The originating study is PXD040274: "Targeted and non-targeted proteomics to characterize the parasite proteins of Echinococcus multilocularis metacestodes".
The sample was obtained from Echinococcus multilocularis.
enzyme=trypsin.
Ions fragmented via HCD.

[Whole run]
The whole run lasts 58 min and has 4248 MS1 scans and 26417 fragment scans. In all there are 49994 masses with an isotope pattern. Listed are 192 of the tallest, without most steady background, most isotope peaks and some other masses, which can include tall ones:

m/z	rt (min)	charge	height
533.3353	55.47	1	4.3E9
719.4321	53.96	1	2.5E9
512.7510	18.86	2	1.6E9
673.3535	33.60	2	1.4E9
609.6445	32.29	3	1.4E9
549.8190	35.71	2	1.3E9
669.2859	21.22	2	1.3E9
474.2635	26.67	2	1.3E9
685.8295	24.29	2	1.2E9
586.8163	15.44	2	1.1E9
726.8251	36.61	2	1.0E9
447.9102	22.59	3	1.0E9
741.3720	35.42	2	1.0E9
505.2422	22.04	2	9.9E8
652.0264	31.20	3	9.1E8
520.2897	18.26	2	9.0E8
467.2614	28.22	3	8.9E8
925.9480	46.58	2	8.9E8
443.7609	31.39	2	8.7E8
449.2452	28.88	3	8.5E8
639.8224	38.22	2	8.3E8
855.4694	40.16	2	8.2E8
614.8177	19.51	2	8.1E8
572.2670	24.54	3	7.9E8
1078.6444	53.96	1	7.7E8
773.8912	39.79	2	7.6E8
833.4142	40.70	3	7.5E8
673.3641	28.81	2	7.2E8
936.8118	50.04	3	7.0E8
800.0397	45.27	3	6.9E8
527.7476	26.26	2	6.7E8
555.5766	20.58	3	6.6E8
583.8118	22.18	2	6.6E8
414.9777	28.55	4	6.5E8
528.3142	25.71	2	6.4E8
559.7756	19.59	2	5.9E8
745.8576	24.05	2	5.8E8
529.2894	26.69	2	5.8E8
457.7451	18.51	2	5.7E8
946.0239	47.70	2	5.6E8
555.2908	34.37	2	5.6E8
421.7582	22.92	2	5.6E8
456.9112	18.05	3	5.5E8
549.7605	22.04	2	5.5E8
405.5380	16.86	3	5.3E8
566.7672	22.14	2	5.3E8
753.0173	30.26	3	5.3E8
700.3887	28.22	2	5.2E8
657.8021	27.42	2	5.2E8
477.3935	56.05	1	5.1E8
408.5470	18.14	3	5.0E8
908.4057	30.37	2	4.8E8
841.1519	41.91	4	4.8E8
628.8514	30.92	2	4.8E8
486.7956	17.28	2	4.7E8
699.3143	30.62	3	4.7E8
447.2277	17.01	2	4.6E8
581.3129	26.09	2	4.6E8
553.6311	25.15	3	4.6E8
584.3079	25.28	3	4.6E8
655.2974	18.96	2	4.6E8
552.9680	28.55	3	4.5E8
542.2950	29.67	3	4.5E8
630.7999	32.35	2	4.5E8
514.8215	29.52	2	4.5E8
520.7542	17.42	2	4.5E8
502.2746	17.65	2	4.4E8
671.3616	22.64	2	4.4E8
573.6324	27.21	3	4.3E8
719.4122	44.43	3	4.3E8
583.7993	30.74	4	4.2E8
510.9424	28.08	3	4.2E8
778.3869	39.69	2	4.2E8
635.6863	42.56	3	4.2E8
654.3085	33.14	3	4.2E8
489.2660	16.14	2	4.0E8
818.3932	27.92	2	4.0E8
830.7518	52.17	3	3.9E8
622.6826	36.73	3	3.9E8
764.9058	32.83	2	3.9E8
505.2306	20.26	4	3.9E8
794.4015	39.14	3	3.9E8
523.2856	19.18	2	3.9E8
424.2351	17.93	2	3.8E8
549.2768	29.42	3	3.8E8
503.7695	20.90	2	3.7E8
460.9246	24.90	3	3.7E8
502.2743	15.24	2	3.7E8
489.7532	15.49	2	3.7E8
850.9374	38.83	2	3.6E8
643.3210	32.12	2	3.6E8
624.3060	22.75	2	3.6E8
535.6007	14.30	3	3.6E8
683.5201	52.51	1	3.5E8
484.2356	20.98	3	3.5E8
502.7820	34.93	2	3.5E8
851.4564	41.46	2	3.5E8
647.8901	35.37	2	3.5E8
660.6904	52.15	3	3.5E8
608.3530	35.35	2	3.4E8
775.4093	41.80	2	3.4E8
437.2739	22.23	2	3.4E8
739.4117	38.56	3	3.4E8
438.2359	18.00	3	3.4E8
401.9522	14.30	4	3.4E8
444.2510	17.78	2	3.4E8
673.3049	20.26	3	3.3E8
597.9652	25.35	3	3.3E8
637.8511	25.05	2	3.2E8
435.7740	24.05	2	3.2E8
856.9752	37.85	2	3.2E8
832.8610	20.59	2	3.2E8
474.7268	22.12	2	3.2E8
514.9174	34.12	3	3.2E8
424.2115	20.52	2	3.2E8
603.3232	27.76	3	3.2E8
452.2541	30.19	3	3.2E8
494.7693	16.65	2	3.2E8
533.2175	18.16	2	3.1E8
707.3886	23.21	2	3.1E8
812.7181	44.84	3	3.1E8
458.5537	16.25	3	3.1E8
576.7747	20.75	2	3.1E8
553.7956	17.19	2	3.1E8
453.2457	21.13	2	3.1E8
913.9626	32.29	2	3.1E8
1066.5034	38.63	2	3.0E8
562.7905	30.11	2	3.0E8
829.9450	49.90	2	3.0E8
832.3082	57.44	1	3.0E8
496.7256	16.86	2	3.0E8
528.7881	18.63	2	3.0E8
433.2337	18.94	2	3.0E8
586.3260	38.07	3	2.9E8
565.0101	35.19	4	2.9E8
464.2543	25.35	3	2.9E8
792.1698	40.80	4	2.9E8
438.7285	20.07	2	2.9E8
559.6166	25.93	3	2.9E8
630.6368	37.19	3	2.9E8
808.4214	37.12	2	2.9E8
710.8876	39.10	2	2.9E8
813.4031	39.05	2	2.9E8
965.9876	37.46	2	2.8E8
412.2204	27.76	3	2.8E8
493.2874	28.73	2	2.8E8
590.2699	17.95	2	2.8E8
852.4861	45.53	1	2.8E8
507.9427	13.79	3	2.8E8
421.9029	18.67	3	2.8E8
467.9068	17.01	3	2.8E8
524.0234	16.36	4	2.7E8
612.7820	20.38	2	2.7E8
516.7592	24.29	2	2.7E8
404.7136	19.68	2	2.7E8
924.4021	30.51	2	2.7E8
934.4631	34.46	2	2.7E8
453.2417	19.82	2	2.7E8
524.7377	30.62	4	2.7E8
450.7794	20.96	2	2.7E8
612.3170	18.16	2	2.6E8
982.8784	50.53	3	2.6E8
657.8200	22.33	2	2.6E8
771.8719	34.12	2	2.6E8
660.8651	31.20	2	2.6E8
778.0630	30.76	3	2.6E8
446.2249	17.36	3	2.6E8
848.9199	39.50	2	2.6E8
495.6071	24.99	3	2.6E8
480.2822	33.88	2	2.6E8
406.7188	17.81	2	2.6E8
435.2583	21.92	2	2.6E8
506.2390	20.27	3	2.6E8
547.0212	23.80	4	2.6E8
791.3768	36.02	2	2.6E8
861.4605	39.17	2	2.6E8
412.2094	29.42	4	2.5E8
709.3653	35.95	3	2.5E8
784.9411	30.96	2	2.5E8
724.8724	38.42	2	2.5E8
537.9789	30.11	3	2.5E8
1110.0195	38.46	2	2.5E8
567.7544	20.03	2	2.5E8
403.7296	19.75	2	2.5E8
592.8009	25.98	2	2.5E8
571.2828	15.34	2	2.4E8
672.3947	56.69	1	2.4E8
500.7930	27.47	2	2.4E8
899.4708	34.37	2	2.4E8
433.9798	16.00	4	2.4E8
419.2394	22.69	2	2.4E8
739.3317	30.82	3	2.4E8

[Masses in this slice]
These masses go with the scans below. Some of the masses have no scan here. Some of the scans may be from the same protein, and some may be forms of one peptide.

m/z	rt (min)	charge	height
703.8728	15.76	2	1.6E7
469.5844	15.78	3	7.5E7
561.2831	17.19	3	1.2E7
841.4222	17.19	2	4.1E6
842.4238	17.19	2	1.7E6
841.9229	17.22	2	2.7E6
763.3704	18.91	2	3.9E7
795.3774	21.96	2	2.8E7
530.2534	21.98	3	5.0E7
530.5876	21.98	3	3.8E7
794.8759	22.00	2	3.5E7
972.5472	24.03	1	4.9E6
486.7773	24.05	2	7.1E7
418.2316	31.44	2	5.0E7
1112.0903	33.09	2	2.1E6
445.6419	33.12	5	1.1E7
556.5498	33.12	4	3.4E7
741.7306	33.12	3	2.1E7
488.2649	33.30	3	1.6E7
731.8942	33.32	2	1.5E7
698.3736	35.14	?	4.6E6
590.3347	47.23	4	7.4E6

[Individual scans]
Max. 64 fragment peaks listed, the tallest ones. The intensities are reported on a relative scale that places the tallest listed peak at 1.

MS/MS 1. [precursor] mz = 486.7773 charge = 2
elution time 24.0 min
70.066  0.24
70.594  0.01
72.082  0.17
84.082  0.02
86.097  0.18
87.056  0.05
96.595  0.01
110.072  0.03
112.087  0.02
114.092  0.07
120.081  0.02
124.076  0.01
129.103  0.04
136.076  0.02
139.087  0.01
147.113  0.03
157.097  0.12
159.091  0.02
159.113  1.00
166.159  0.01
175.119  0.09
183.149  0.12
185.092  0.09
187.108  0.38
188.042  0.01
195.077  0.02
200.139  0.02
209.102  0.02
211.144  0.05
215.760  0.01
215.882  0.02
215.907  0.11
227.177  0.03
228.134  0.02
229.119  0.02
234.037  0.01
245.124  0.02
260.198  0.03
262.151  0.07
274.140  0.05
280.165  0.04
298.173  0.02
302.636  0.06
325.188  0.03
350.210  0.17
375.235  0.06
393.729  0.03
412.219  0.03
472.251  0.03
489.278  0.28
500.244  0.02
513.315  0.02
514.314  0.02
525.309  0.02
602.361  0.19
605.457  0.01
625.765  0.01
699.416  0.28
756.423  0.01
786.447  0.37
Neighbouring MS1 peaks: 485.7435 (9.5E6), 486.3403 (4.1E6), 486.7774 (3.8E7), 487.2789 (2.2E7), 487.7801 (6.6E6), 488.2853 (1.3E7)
Annotation:
y1	175.119
y2	262.151
y3	375.235
y4	489.278
y5	602.361
y6	699.416
y6 2+	350.210
y7	786.447
y7 2+	393.729
b2	187.108
b3	274.140
y2-NH3	245.124
y4-NH3	472.251
a2	159.113
internal SP-CO	157.097
internal PL-CO	183.149
internal SP	185.092
internal LN-CO	200.139
internal PL	211.144
internal LN	228.134
internal SPL-H2O	280.165
internal SPL	298.173
internal PLN	325.188
internal SPLN	412.219
imm P	70.066
imm V	72.082
imm L/I	86.097
imm N	87.056
imm R-NH3	112.087
Peptide candidates: {"SVSPLNISR": "99%"}

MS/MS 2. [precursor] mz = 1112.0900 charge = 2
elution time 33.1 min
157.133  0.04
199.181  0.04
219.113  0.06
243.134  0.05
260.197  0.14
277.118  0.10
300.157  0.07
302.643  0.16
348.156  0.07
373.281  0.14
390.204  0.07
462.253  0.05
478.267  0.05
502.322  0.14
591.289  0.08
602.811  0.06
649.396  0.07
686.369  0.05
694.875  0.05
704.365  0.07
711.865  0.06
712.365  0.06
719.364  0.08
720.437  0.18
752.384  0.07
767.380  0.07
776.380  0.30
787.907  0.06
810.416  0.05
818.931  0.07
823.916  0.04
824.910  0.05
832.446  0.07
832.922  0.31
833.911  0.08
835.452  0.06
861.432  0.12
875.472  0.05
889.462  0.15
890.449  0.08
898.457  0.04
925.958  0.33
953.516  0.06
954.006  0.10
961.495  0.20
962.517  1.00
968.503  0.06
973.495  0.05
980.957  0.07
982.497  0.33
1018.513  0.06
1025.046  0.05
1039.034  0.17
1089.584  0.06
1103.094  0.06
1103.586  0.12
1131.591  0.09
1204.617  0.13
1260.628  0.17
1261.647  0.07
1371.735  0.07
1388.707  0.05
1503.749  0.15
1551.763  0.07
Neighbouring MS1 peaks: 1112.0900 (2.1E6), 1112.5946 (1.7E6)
Annotation:
y2	260.197
y3	373.281
y4	502.322
y5	649.396
y6	720.437
y7	835.452
y16 2+	962.517
b3	300.157
b8	890.449
b9	1018.513
b10	1131.591
b11	1260.628
b12	1388.707
b12 2+	694.875
b13	1503.749
b13 2+	752.384
b14 2+	787.907
b15 2+	861.432
b16 2+	925.958
b17 2+	982.497
b18 2+	1039.034
y16-H2O 2+	953.516
y16-NH3 2+	954.006
b17-H2O 2+	973.495
a2	157.133
prec-H2O 2+	1103.094
prec-NH3 2+	1103.586
internal AF	219.113
internal LE	243.134
internal FE	277.118
internal AFE	348.156
internal FEI	390.204
internal PAHREQ	719.364
Peptide candidates: {"IADPAHREQLEKDAFEILK": "99%"}

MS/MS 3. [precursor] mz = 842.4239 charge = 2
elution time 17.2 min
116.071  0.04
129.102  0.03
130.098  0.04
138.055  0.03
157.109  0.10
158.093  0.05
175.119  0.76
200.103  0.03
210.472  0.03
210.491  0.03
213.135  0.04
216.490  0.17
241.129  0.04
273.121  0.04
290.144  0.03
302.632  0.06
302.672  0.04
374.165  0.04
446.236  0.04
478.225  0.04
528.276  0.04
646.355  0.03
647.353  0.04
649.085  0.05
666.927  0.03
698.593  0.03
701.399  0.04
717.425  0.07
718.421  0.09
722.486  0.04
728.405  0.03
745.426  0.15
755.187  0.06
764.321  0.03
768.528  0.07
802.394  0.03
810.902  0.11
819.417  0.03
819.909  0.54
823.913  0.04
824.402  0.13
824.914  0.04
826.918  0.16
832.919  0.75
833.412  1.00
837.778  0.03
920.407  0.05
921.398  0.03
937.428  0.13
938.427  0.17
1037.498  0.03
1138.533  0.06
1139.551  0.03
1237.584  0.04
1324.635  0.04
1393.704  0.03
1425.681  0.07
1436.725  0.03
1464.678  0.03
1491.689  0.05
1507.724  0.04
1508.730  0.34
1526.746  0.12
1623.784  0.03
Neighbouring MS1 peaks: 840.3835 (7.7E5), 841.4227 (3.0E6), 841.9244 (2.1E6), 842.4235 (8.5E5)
Annotation:
y1	175.119
y2	290.144
y4	478.225
y9	937.428
b4	446.236
b6	646.355
b7	745.426
b15	1507.724
y1-H2O	157.109
y1-NH3	158.093
y2-NH3	273.121
y3-NH3	374.165
y9-NH3	920.407
y15-NH3	1508.730
b2-NH3	241.129
b5-NH3	528.276
b7-NH3	728.405
a7	717.425
prec-NH3 2+	832.919
b6 iso1	647.353
y9 iso1	938.427
Peptide candidates: {"RTTSVTVPSSTSSTDR as its M+2 isotope": "90%"}

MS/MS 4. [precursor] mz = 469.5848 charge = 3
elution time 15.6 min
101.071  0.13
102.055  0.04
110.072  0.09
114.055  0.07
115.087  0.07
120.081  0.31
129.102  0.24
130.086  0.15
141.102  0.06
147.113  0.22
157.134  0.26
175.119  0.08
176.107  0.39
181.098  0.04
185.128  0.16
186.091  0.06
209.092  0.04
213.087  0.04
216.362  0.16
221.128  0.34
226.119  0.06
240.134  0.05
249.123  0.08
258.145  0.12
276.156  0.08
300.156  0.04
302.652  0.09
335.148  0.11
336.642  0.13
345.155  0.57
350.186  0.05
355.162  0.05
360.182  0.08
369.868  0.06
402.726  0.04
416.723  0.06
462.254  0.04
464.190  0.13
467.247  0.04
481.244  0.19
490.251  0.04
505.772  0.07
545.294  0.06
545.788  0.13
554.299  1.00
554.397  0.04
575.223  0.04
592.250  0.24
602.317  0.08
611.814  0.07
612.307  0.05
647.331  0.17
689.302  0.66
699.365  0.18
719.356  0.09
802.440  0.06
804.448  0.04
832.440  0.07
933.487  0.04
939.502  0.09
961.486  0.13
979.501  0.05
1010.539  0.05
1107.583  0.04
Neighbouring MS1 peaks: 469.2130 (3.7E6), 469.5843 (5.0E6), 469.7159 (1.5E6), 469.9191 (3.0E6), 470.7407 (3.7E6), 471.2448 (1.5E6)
Annotation:
y1	147.113
y2	276.156
y6	802.440
y7	939.502
y8	1010.539
y8 2+	505.772
y9	1107.583
y9 2+	554.299
y9 3+	369.868
y10 2+	611.814
y11 2+	647.331
b2	185.128
b3	300.156
y1-H2O	129.102
y1-NH3	130.086
y2-H2O	258.145
y9-H2O 2+	545.294
y9-NH3 2+	545.788
a2	157.134
internal ADPA	355.162
internal PAHR	462.254
internal PAHREQ	719.356
imm Q	101.071
imm E	102.055
imm H	110.072
Peptide candidates: {"IADPAHREQLEK": "99%"}

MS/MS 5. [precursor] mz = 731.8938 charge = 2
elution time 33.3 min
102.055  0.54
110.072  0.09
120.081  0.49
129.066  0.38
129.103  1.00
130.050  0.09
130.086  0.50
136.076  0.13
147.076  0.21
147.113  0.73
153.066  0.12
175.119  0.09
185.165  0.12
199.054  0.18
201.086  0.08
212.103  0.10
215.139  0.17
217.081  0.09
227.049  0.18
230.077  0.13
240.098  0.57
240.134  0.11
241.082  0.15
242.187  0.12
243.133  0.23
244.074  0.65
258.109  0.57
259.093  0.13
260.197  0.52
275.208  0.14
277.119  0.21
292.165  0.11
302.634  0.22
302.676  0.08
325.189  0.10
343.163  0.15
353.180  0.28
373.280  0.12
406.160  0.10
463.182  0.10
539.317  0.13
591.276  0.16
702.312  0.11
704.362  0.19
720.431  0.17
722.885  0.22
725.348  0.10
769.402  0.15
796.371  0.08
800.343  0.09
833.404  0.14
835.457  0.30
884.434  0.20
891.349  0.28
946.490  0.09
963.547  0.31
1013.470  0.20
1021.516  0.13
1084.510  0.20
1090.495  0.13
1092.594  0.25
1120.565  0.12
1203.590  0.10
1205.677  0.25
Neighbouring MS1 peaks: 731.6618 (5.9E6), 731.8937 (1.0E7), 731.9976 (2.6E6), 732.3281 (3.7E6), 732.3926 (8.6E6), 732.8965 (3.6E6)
Relative to scan 2, the neutral mass is about 760.39 Da lighter. The peaks in common include that scan's y2, y3, y6 and y7.
Annotation:
y1	147.113
y2	260.197
y3	373.280
y6	720.431
y7	835.457
y8	963.547
y9	1092.594
y10	1205.677
b2	258.109
b10	1203.590
y1-H2O	129.103
y1-NH3	130.086
y2-H2O	242.187
b2-H2O	240.098
b2-NH3	241.082
b3-H2O	353.180
b6-H2O	725.348
a1	102.055
prec-H2O 2+	722.885
internal LE-CO	215.139
internal LE	243.133
internal FE	277.119
internal DAFE	463.182
imm F	120.081
Peptide candidates: {"EQLEKDAFEILK": "99%"}

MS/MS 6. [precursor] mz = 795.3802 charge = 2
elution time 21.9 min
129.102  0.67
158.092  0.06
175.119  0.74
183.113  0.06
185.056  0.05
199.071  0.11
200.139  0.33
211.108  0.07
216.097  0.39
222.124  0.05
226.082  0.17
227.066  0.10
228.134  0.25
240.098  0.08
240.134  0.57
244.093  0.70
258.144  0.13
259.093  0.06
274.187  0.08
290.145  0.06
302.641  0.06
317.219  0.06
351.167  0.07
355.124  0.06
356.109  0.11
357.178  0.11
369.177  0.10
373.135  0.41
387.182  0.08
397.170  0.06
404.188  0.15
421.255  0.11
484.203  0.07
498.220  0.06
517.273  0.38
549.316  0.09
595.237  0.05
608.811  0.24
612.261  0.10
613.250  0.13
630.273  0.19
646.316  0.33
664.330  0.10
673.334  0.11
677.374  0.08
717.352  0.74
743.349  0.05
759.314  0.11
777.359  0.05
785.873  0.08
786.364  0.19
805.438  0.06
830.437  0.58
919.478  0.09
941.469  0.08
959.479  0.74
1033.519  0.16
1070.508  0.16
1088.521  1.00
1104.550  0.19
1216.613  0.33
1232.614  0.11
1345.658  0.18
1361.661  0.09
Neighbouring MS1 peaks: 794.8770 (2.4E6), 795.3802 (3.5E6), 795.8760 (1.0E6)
Annotation:
y1	175.119
y2	290.145
y3	404.188
y4	517.273
y5	646.316
y6	717.352
y7	830.437
y8	959.479
y9	1088.521
y10	1216.613
y10 2+	608.811
y11	1345.658
y11 2+	673.334
b2	244.093
b3	373.135
b5	630.273
b6	759.314
y1-NH3	158.092
y8-H2O	941.469
y9-H2O	1070.508
y11-H2O 2+	664.330
b2-H2O	226.082
b2-NH3	227.066
b3-H2O	355.124
b3-NH3	356.109
b4-NH3	484.203
b5-H2O	612.261
b5-NH3	613.250
a2	216.097
prec-H2O 2+	785.873
prec-NH3 2+	786.364
internal LN-CO	200.139
internal LN	228.134
internal EK-H2O	240.134
internal EK	258.144
internal EE	259.093
internal ELN	357.178
Peptide candidates: {"NEEKEELAELNDR as its M+1 isotope": "99%"}

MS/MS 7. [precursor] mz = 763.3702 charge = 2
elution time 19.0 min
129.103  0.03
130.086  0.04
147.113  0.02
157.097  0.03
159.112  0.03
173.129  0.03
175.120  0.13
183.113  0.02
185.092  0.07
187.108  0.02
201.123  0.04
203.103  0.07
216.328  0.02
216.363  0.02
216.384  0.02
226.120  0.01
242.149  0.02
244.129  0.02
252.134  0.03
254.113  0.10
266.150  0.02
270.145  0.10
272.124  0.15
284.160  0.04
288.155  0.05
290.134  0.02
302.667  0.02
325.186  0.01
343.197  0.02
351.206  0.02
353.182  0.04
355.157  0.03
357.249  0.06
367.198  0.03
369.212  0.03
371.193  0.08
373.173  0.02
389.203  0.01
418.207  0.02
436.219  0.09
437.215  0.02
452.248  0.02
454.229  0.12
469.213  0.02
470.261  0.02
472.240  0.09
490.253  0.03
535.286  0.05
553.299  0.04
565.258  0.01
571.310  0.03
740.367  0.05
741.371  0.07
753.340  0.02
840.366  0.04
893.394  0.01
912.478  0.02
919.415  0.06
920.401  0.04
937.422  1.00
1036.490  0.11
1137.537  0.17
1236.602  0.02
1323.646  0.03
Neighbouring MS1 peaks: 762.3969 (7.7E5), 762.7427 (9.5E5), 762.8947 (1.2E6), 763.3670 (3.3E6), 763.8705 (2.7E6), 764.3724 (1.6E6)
Annotation:
y1	175.120
y5	565.258
y7	753.340
y8	840.366
y9	937.422
y9 2+	469.213
y10	1036.490
y11	1137.537
y13	1323.646
b2	203.103
b3	290.134
b4	389.203
b5	490.253
b13	1236.602
y9-H2O	919.415
y9-NH3	920.401
b2-H2O	185.092
b3-H2O	272.124
b4-H2O	371.193
b5-H2O	472.240
b6-H2O	571.310
internal SV-CO	159.112
internal VT-CO	173.129
internal VT-H2O	183.113
internal SV	187.108
internal VT	201.123
internal VPS-H2O	266.150
internal TSV-H2O	270.145
internal VPS	284.160
internal TSV	288.155
internal PSST	373.173
Peptide candidates: {"TTSVTVPSSTSSTDR": "99%"}

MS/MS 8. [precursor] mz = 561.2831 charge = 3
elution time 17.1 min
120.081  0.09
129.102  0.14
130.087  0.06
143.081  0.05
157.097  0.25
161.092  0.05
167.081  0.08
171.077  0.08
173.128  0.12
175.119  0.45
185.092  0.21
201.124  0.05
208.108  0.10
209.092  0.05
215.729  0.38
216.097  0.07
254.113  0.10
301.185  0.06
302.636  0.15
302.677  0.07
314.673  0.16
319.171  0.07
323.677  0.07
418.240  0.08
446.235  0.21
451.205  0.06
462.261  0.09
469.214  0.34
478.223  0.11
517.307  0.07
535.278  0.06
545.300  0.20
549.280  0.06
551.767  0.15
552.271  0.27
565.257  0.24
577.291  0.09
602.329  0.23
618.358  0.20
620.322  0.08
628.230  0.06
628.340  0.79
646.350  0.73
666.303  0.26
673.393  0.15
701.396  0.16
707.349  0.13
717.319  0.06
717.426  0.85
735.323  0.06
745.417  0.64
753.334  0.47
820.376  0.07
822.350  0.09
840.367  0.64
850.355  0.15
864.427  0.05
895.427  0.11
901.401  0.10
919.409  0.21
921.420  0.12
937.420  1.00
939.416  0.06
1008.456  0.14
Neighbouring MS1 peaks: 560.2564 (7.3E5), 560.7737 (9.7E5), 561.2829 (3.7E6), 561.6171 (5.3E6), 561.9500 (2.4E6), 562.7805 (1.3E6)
Compared with scan 7, this peptide measures about 156.10 Da heavier. Recurring here: that scan's y1, y5, y7, y8, y9 and y9 2+. Shifted by that mass: that scan's b3 to 446.235 (b4 here), b4 to 545.300 (b5 here), b5 to 646.350 (b6 here).
Annotation:
y1	175.119
y4	478.223
y5	565.257
y6	666.303
y7	753.334
y8	840.367
y9	937.420
y9 2+	469.214
b4	446.235
b5	545.300
b6	646.350
b6 2+	323.677
b7	745.417
y7-H2O	735.323
y8-H2O	822.350
y9-H2O	919.409
b6-H2O	628.340
b6-H2O 2+	314.673
a4	418.240
a5	517.307
a6	618.358
a7	717.426
internal PS-CO	157.097
internal PS-H2O	167.081
internal VT-CO	173.128
internal PS	185.092
internal VT	201.124
Peptide candidates: {"RTTSVTVPSSTSSTDR": "99%"}

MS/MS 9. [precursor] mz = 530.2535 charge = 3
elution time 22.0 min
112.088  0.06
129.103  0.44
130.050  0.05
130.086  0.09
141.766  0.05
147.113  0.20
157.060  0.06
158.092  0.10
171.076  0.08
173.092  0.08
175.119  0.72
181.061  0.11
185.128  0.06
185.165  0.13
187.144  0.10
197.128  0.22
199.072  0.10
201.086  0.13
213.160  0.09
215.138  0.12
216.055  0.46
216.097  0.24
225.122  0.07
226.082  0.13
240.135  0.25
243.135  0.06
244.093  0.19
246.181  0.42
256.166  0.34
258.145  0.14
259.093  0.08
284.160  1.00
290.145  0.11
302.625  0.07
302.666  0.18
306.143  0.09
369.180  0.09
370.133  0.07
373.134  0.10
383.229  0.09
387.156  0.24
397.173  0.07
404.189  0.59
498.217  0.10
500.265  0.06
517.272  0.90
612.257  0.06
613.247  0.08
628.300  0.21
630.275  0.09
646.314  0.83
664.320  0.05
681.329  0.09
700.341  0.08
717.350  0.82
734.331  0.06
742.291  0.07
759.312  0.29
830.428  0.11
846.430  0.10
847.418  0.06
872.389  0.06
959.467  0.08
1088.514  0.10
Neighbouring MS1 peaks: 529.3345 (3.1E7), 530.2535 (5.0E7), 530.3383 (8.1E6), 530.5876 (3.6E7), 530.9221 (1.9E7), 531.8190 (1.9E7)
Annotation:
y1	175.119
y2	290.145
y3	404.189
y4	517.272
y5	646.314
y6	717.350
y7	830.428
y8	959.467
y9	1088.514
b2	244.093
b3	373.134
b5	630.275
b6	759.312
b7	872.389
y1-NH3	158.092
y3-NH3	387.156
y5-H2O	628.300
y11-H2O 2+	664.320
b2-H2O	226.082
b5-H2O	612.257
b5-NH3	613.247
b6-NH3	742.291
a2	216.097
internal AE-CO	173.092
internal LA	185.128
internal AE	201.086
internal EL-CO	215.138
internal EL-H2O	225.122
internal EK-H2O	240.135
internal EL	243.135
internal EK	258.145
internal EE	259.093
imm R-NH3	112.088
Peptide candidates: {"NEEKEELAELNDR": "99%"}

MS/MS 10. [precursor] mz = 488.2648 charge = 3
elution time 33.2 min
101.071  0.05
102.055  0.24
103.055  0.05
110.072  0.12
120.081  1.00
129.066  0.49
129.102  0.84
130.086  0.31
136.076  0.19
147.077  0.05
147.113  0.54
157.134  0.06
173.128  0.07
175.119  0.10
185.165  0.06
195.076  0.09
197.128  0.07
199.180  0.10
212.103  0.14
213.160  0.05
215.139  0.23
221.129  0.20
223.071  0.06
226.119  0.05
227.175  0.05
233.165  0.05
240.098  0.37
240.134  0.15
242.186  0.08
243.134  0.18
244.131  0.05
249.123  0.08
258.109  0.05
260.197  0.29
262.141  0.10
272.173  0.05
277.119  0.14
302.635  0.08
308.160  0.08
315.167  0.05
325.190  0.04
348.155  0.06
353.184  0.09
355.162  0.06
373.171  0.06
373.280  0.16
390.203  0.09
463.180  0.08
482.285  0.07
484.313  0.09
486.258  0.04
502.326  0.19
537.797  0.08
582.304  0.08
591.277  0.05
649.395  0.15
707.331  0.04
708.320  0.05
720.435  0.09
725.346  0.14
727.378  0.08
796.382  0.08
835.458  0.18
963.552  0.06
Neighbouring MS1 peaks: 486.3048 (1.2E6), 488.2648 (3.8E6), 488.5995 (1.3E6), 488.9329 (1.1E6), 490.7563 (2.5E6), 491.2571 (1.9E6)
Same neutral mass as scan 5, at another charge and at about the same time. Recurring here: that scan's b2, y1, y2, y3, y6, y7 and y8.
Annotation:
y1	147.113
y2	260.197
y3	373.280
y4	502.326
y5	649.395
y6	720.435
y7	835.458
y8	963.552
y8 2+	482.285
b2	258.109
y1-H2O	129.102
y1-NH3	130.086
y2-H2O	242.186
y4-H2O	484.313
y9-H2O 2+	537.797
b2-H2O	240.098
b3-H2O	353.184
b6-H2O	725.346
b7-H2O	796.382
a1	102.055
internal IL-CO	199.180
internal LE-CO	215.139
internal IL	227.175
internal LE	243.134
internal KD	244.131
internal FE-CO	249.123
internal FE	277.119
internal KDA	315.167
internal AFE	348.155
internal EKD-H2O	355.162
internal EKD	373.171
internal FEI	390.203
internal DAFE	463.180
internal LEKD	486.258
imm Q	101.071
imm F	120.081
Peptide candidates: {"EQLEKDAFEILK": "99%"}

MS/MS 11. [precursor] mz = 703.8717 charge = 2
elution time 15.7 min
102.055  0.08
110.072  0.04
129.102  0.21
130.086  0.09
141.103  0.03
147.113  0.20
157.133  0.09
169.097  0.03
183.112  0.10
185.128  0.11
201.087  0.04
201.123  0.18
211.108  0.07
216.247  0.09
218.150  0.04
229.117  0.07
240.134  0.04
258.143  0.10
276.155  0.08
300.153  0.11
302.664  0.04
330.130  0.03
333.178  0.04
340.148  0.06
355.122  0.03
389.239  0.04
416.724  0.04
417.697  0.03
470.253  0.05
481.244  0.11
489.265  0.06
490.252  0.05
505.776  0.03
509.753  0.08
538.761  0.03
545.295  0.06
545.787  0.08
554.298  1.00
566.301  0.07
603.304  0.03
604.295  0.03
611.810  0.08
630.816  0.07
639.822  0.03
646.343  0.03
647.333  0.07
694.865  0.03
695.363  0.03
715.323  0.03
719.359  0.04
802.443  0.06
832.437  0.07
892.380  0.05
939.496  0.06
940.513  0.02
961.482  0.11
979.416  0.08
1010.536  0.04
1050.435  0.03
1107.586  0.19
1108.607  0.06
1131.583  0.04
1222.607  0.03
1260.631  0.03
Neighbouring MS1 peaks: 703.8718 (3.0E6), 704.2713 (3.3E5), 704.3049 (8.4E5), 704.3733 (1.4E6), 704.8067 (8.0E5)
Same neutral mass as scan 4, at another charge and at about the same time. Shared peaks include scan 4's y6, y7, y8, y8 2+, y9, y9 2+, y10 2+ and y11 2+.
Annotation:
y1	147.113
y2	276.155
y3	389.239
y5	646.343
y6	802.443
y7	939.496
y7 2+	470.253
y8	1010.536
y8 2+	505.776
y9	1107.586
y9 2+	554.298
y10	1222.607
y10 2+	611.810
y11 2+	647.333
b2	185.128
b3	300.153
b9 2+	509.753
b10	1131.583
b10 2+	566.301
b11	1260.631
b11 2+	630.816
y1-H2O	129.102
y1-NH3	130.086
y2-H2O	258.143
y9-H2O 2+	545.295
y9-NH3 2+	545.787
y10-NH3 2+	603.304
a2	157.133
prec-H2O 2+	694.865
prec-NH3 2+	695.363
internal PA-CO	141.103
internal PA	169.097
internal PAHREQ	719.359
imm E	102.055
imm H	110.072
Peptide candidates: {"IADPAHREQLEK": "99%"}

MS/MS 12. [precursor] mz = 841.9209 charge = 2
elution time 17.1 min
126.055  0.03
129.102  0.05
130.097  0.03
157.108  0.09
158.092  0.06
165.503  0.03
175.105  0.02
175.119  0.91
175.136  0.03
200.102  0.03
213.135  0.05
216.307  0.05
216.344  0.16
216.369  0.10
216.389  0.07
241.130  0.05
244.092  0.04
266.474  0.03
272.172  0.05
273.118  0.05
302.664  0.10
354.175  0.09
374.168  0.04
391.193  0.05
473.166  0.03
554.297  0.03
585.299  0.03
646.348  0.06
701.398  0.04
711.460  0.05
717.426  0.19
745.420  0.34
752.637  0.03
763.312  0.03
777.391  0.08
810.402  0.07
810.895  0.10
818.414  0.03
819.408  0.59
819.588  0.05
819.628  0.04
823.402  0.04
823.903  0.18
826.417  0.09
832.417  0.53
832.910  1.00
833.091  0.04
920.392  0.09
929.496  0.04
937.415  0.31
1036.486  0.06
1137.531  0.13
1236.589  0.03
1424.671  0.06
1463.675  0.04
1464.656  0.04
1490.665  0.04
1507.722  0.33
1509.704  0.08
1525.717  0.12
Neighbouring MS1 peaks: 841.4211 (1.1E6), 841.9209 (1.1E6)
Annotation:
y1	175.119
y3	391.193
y9	937.415
y10	1036.486
y11	1137.531
y12	1236.589
y14	1424.671
y15	1525.717
b6	646.348
b7	745.420
b9	929.496
b15	1507.722
y1-H2O	157.108
y1-NH3	158.092
y2-NH3	273.118
y3-NH3	374.168
y9-NH3	920.392
b2-NH3	241.130
b15-NH3	1490.665
a7	717.426
prec-H2O 2+	832.417
prec-NH3 2+	832.910
Peptide candidates: {"RTTSVTVPSSTSSTDR as its M+1 isotope": "99%"}

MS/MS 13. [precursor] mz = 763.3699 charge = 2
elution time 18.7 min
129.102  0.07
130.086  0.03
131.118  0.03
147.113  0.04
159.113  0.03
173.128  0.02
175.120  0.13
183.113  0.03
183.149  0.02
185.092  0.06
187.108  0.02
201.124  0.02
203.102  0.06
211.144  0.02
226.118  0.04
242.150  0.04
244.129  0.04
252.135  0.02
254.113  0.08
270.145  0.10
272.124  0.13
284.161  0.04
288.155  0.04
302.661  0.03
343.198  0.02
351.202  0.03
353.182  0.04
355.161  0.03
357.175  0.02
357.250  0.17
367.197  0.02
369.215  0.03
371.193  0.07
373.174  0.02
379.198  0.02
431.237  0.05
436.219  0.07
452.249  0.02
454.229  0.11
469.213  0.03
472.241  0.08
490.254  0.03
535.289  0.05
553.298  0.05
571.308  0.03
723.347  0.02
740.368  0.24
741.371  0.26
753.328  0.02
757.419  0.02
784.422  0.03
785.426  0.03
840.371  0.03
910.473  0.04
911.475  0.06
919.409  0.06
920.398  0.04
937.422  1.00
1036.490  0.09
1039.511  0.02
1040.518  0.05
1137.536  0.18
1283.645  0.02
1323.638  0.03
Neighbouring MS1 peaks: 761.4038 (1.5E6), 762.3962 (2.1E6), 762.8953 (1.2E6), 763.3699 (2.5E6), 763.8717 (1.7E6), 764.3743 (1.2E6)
The same precursor as scan 7 and at about the same time. The peaks in common include scan 7's b5, y1, y8, y9, y9 2+, y10, y11 and y13.
Annotation:
y1	175.120
y8	840.371
y9	937.422
y9 2+	469.213
y10	1036.490
y11	1137.536
y13	1323.638
b2	203.102
b5	490.254
y9-H2O	919.409
y9-NH3	920.398
b2-H2O	185.092
b3-H2O	272.124
b4-H2O	371.193
b5-H2O	472.241
b6-H2O	571.308
internal SV-CO	159.113
internal VT-CO	173.128
internal VT-H2O	183.113
internal SV	187.108
internal VT	201.124
internal TSV-H2O	270.145
internal VPS	284.161
internal TSV	288.155
internal PSST	373.174
Peptide candidates: {"TTSVTVPSSTSSTDR": "99%"}

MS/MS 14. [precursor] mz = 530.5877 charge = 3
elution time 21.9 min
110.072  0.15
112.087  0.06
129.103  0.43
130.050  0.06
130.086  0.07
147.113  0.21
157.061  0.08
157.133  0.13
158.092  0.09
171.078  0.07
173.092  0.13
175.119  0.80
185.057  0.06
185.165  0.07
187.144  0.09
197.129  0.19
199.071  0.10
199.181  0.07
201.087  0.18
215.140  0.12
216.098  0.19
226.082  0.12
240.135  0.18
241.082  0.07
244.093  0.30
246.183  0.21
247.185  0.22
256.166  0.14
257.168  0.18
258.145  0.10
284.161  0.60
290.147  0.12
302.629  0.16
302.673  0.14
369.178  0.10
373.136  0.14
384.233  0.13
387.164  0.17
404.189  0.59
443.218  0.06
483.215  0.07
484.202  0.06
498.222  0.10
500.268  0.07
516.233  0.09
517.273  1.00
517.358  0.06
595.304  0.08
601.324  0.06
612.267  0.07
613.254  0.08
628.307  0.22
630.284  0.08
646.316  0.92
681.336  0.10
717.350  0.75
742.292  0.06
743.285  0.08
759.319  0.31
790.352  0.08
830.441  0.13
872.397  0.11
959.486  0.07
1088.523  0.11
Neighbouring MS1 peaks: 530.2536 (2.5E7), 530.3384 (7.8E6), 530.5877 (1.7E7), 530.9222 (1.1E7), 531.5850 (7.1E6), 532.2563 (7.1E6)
Annotation:
y1	175.119
y2	290.147
y3	404.189
y4	517.273
y5	646.316
y6	717.350
y7	830.441
y8	959.486
y9	1088.523
b2	244.093
b3	373.136
b6	759.319
b7	872.397
y1-NH3	158.092
y3-NH3	387.164
y5-H2O	628.307
b2-H2O	226.082
b4-H2O	483.215
b4-NH3	484.202
b5-H2O	612.267
b5-NH3	613.254
b6-NH3	742.292
a2	216.098
internal AE-CO	173.092
internal AE	201.087
internal EK-H2O	240.135
internal EK	258.145
internal EELA	443.218
internal EEKE	516.233
imm R-NH3	112.087
Peptide candidates: {"NEEKEELAELNDR as its M+1 isotope": "99%"}

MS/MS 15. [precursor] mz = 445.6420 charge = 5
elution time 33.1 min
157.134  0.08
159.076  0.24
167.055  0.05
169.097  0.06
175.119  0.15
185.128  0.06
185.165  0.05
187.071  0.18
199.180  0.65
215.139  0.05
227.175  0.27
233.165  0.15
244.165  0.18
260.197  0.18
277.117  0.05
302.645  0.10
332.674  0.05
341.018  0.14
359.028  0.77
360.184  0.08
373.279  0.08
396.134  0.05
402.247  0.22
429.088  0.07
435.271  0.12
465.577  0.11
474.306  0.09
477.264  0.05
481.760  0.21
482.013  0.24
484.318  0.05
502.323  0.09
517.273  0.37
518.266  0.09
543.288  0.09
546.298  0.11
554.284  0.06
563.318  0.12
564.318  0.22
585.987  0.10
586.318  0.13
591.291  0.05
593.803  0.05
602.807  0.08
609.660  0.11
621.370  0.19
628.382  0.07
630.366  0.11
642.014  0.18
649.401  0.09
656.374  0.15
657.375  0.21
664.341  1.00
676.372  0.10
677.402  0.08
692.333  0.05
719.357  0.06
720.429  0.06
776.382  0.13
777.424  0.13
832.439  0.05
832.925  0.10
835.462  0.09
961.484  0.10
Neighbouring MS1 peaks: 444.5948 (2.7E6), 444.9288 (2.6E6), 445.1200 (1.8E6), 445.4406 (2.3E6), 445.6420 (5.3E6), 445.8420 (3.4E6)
Annotation:
y2	260.197
y3	373.279
y4	502.323
y5	649.401
y6	720.429
y7	835.462
y14 3+	585.987
y15 3+	609.660
y16 3+	642.014
b2	185.128
y4-H2O	484.318
a2	157.134
y14 3+ iso1	586.318
Peptide candidates: {"IADPAHREQLEKDAFEILK as its M+1 isotope": "90%"}

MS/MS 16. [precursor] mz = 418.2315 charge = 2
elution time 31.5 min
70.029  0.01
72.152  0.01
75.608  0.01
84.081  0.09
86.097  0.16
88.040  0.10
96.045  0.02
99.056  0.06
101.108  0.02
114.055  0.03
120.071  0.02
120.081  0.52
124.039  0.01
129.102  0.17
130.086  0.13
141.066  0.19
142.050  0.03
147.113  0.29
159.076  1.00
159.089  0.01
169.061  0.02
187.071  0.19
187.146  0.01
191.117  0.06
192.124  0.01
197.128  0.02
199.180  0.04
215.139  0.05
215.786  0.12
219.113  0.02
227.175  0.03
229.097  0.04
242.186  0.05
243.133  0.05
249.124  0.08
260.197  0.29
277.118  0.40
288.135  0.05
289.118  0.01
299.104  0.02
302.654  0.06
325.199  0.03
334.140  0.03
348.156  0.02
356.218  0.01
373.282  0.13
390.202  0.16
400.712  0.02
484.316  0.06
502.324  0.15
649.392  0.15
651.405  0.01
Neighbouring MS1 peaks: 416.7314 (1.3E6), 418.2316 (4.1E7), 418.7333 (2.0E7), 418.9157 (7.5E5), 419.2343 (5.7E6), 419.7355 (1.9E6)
Relative to scan 10, this peptide measures about 627.32 Da lighter. Recurring here: scan 10's y1, y2, y3, y4 and y5.
Annotation:
y1	147.113
y2	260.197
y3	373.282
y4	502.324
y5	649.392
y5 2+	325.199
b2	187.071
b3	334.140
y1-H2O	129.102
y1-NH3	130.086
y2-H2O	242.186
y4-H2O	484.316
b2-H2O	169.061
a1	88.040
a2	159.076
internal AF-CO	191.117
internal IL-CO	199.180
internal EI-CO	215.139
internal AF	219.113
internal IL	227.175
internal EI	243.133
internal FE-CO	249.124
internal FE	277.118
internal AFE	348.156
internal EIL	356.218
internal FEI	390.202
imm K-NH3	84.081
imm L/I	86.097
imm K	101.108
imm F	120.081
Peptide candidates: {"DAFEILK": "99%"}

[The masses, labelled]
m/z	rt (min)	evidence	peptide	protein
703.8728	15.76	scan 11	IADPAHREQLEK	Acetyl coenzyme A hydrolase transferase (A0A068YM40)
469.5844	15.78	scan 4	IADPAHREQLEK	Acetyl coenzyme A hydrolase transferase (A0A068YM40)
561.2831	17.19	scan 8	RTTSVTVPSSTSSTDR	Lamin dm0 (A0A068YB74)
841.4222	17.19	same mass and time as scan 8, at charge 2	RTTSVTVPSSTSSTDR	Lamin dm0 (A0A068YB74)
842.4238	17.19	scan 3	RTTSVTVPSSTSSTDR as its M+2 isotope	Lamin dm0 (A0A068YB74)
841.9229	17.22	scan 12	RTTSVTVPSSTSSTDR as its M+1 isotope	Lamin dm0 (A0A068YB74)
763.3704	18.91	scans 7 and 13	TTSVTVPSSTSSTDR	Lamin dm0 (A0A068YB74)
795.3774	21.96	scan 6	NEEKEELAELNDR as its M+1 isotope	Lamin dm0 (A0A068YB74)
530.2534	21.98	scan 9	NEEKEELAELNDR	Lamin dm0 (A0A068YB74)
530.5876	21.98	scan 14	NEEKEELAELNDR as its M+1 isotope	Lamin dm0 (A0A068YB74)
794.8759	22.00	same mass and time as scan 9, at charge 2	NEEKEELAELNDR	Lamin dm0 (A0A068YB74)
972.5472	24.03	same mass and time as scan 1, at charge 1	SVSPLNISR	Lamin dm0 (A0A068YB74)
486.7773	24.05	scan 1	SVSPLNISR	Lamin dm0 (A0A068YB74)
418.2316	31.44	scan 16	DAFEILK	Acetyl coenzyme A hydrolase transferase (A0A068YM40)
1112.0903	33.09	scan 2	IADPAHREQLEKDAFEILK	Acetyl coenzyme A hydrolase transferase (A0A068YM40)
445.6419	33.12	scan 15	IADPAHREQLEKDAFEILK as its M+1 isotope	Acetyl coenzyme A hydrolase transferase (A0A068YM40)
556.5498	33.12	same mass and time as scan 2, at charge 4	IADPAHREQLEKDAFEILK	Acetyl coenzyme A hydrolase transferase (A0A068YM40)
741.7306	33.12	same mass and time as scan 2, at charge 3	IADPAHREQLEKDAFEILK	Acetyl coenzyme A hydrolase transferase (A0A068YM40)
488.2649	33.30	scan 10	EQLEKDAFEILK	Acetyl coenzyme A hydrolase transferase (A0A068YM40)
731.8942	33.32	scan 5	EQLEKDAFEILK	Acetyl coenzyme A hydrolase transferase (A0A068YM40)
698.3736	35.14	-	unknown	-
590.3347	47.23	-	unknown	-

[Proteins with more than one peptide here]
- Scans 1, 3, 6, 7, 8, 9, 12, 13 and 14: 4 peptides of Lamin dm0 (EmuJ_000973500, A0A068YB74). These scans cover residues 31-46 and 51-72 of its 601 residues.
- Scans 2, 4, 5, 10, 11, 15 and 16: 4 peptides of Acetyl coenzyme A hydrolase transferase (EmuJ_001087900, A0A068YM40). These scans cover residues 446-464 of its 506 residues.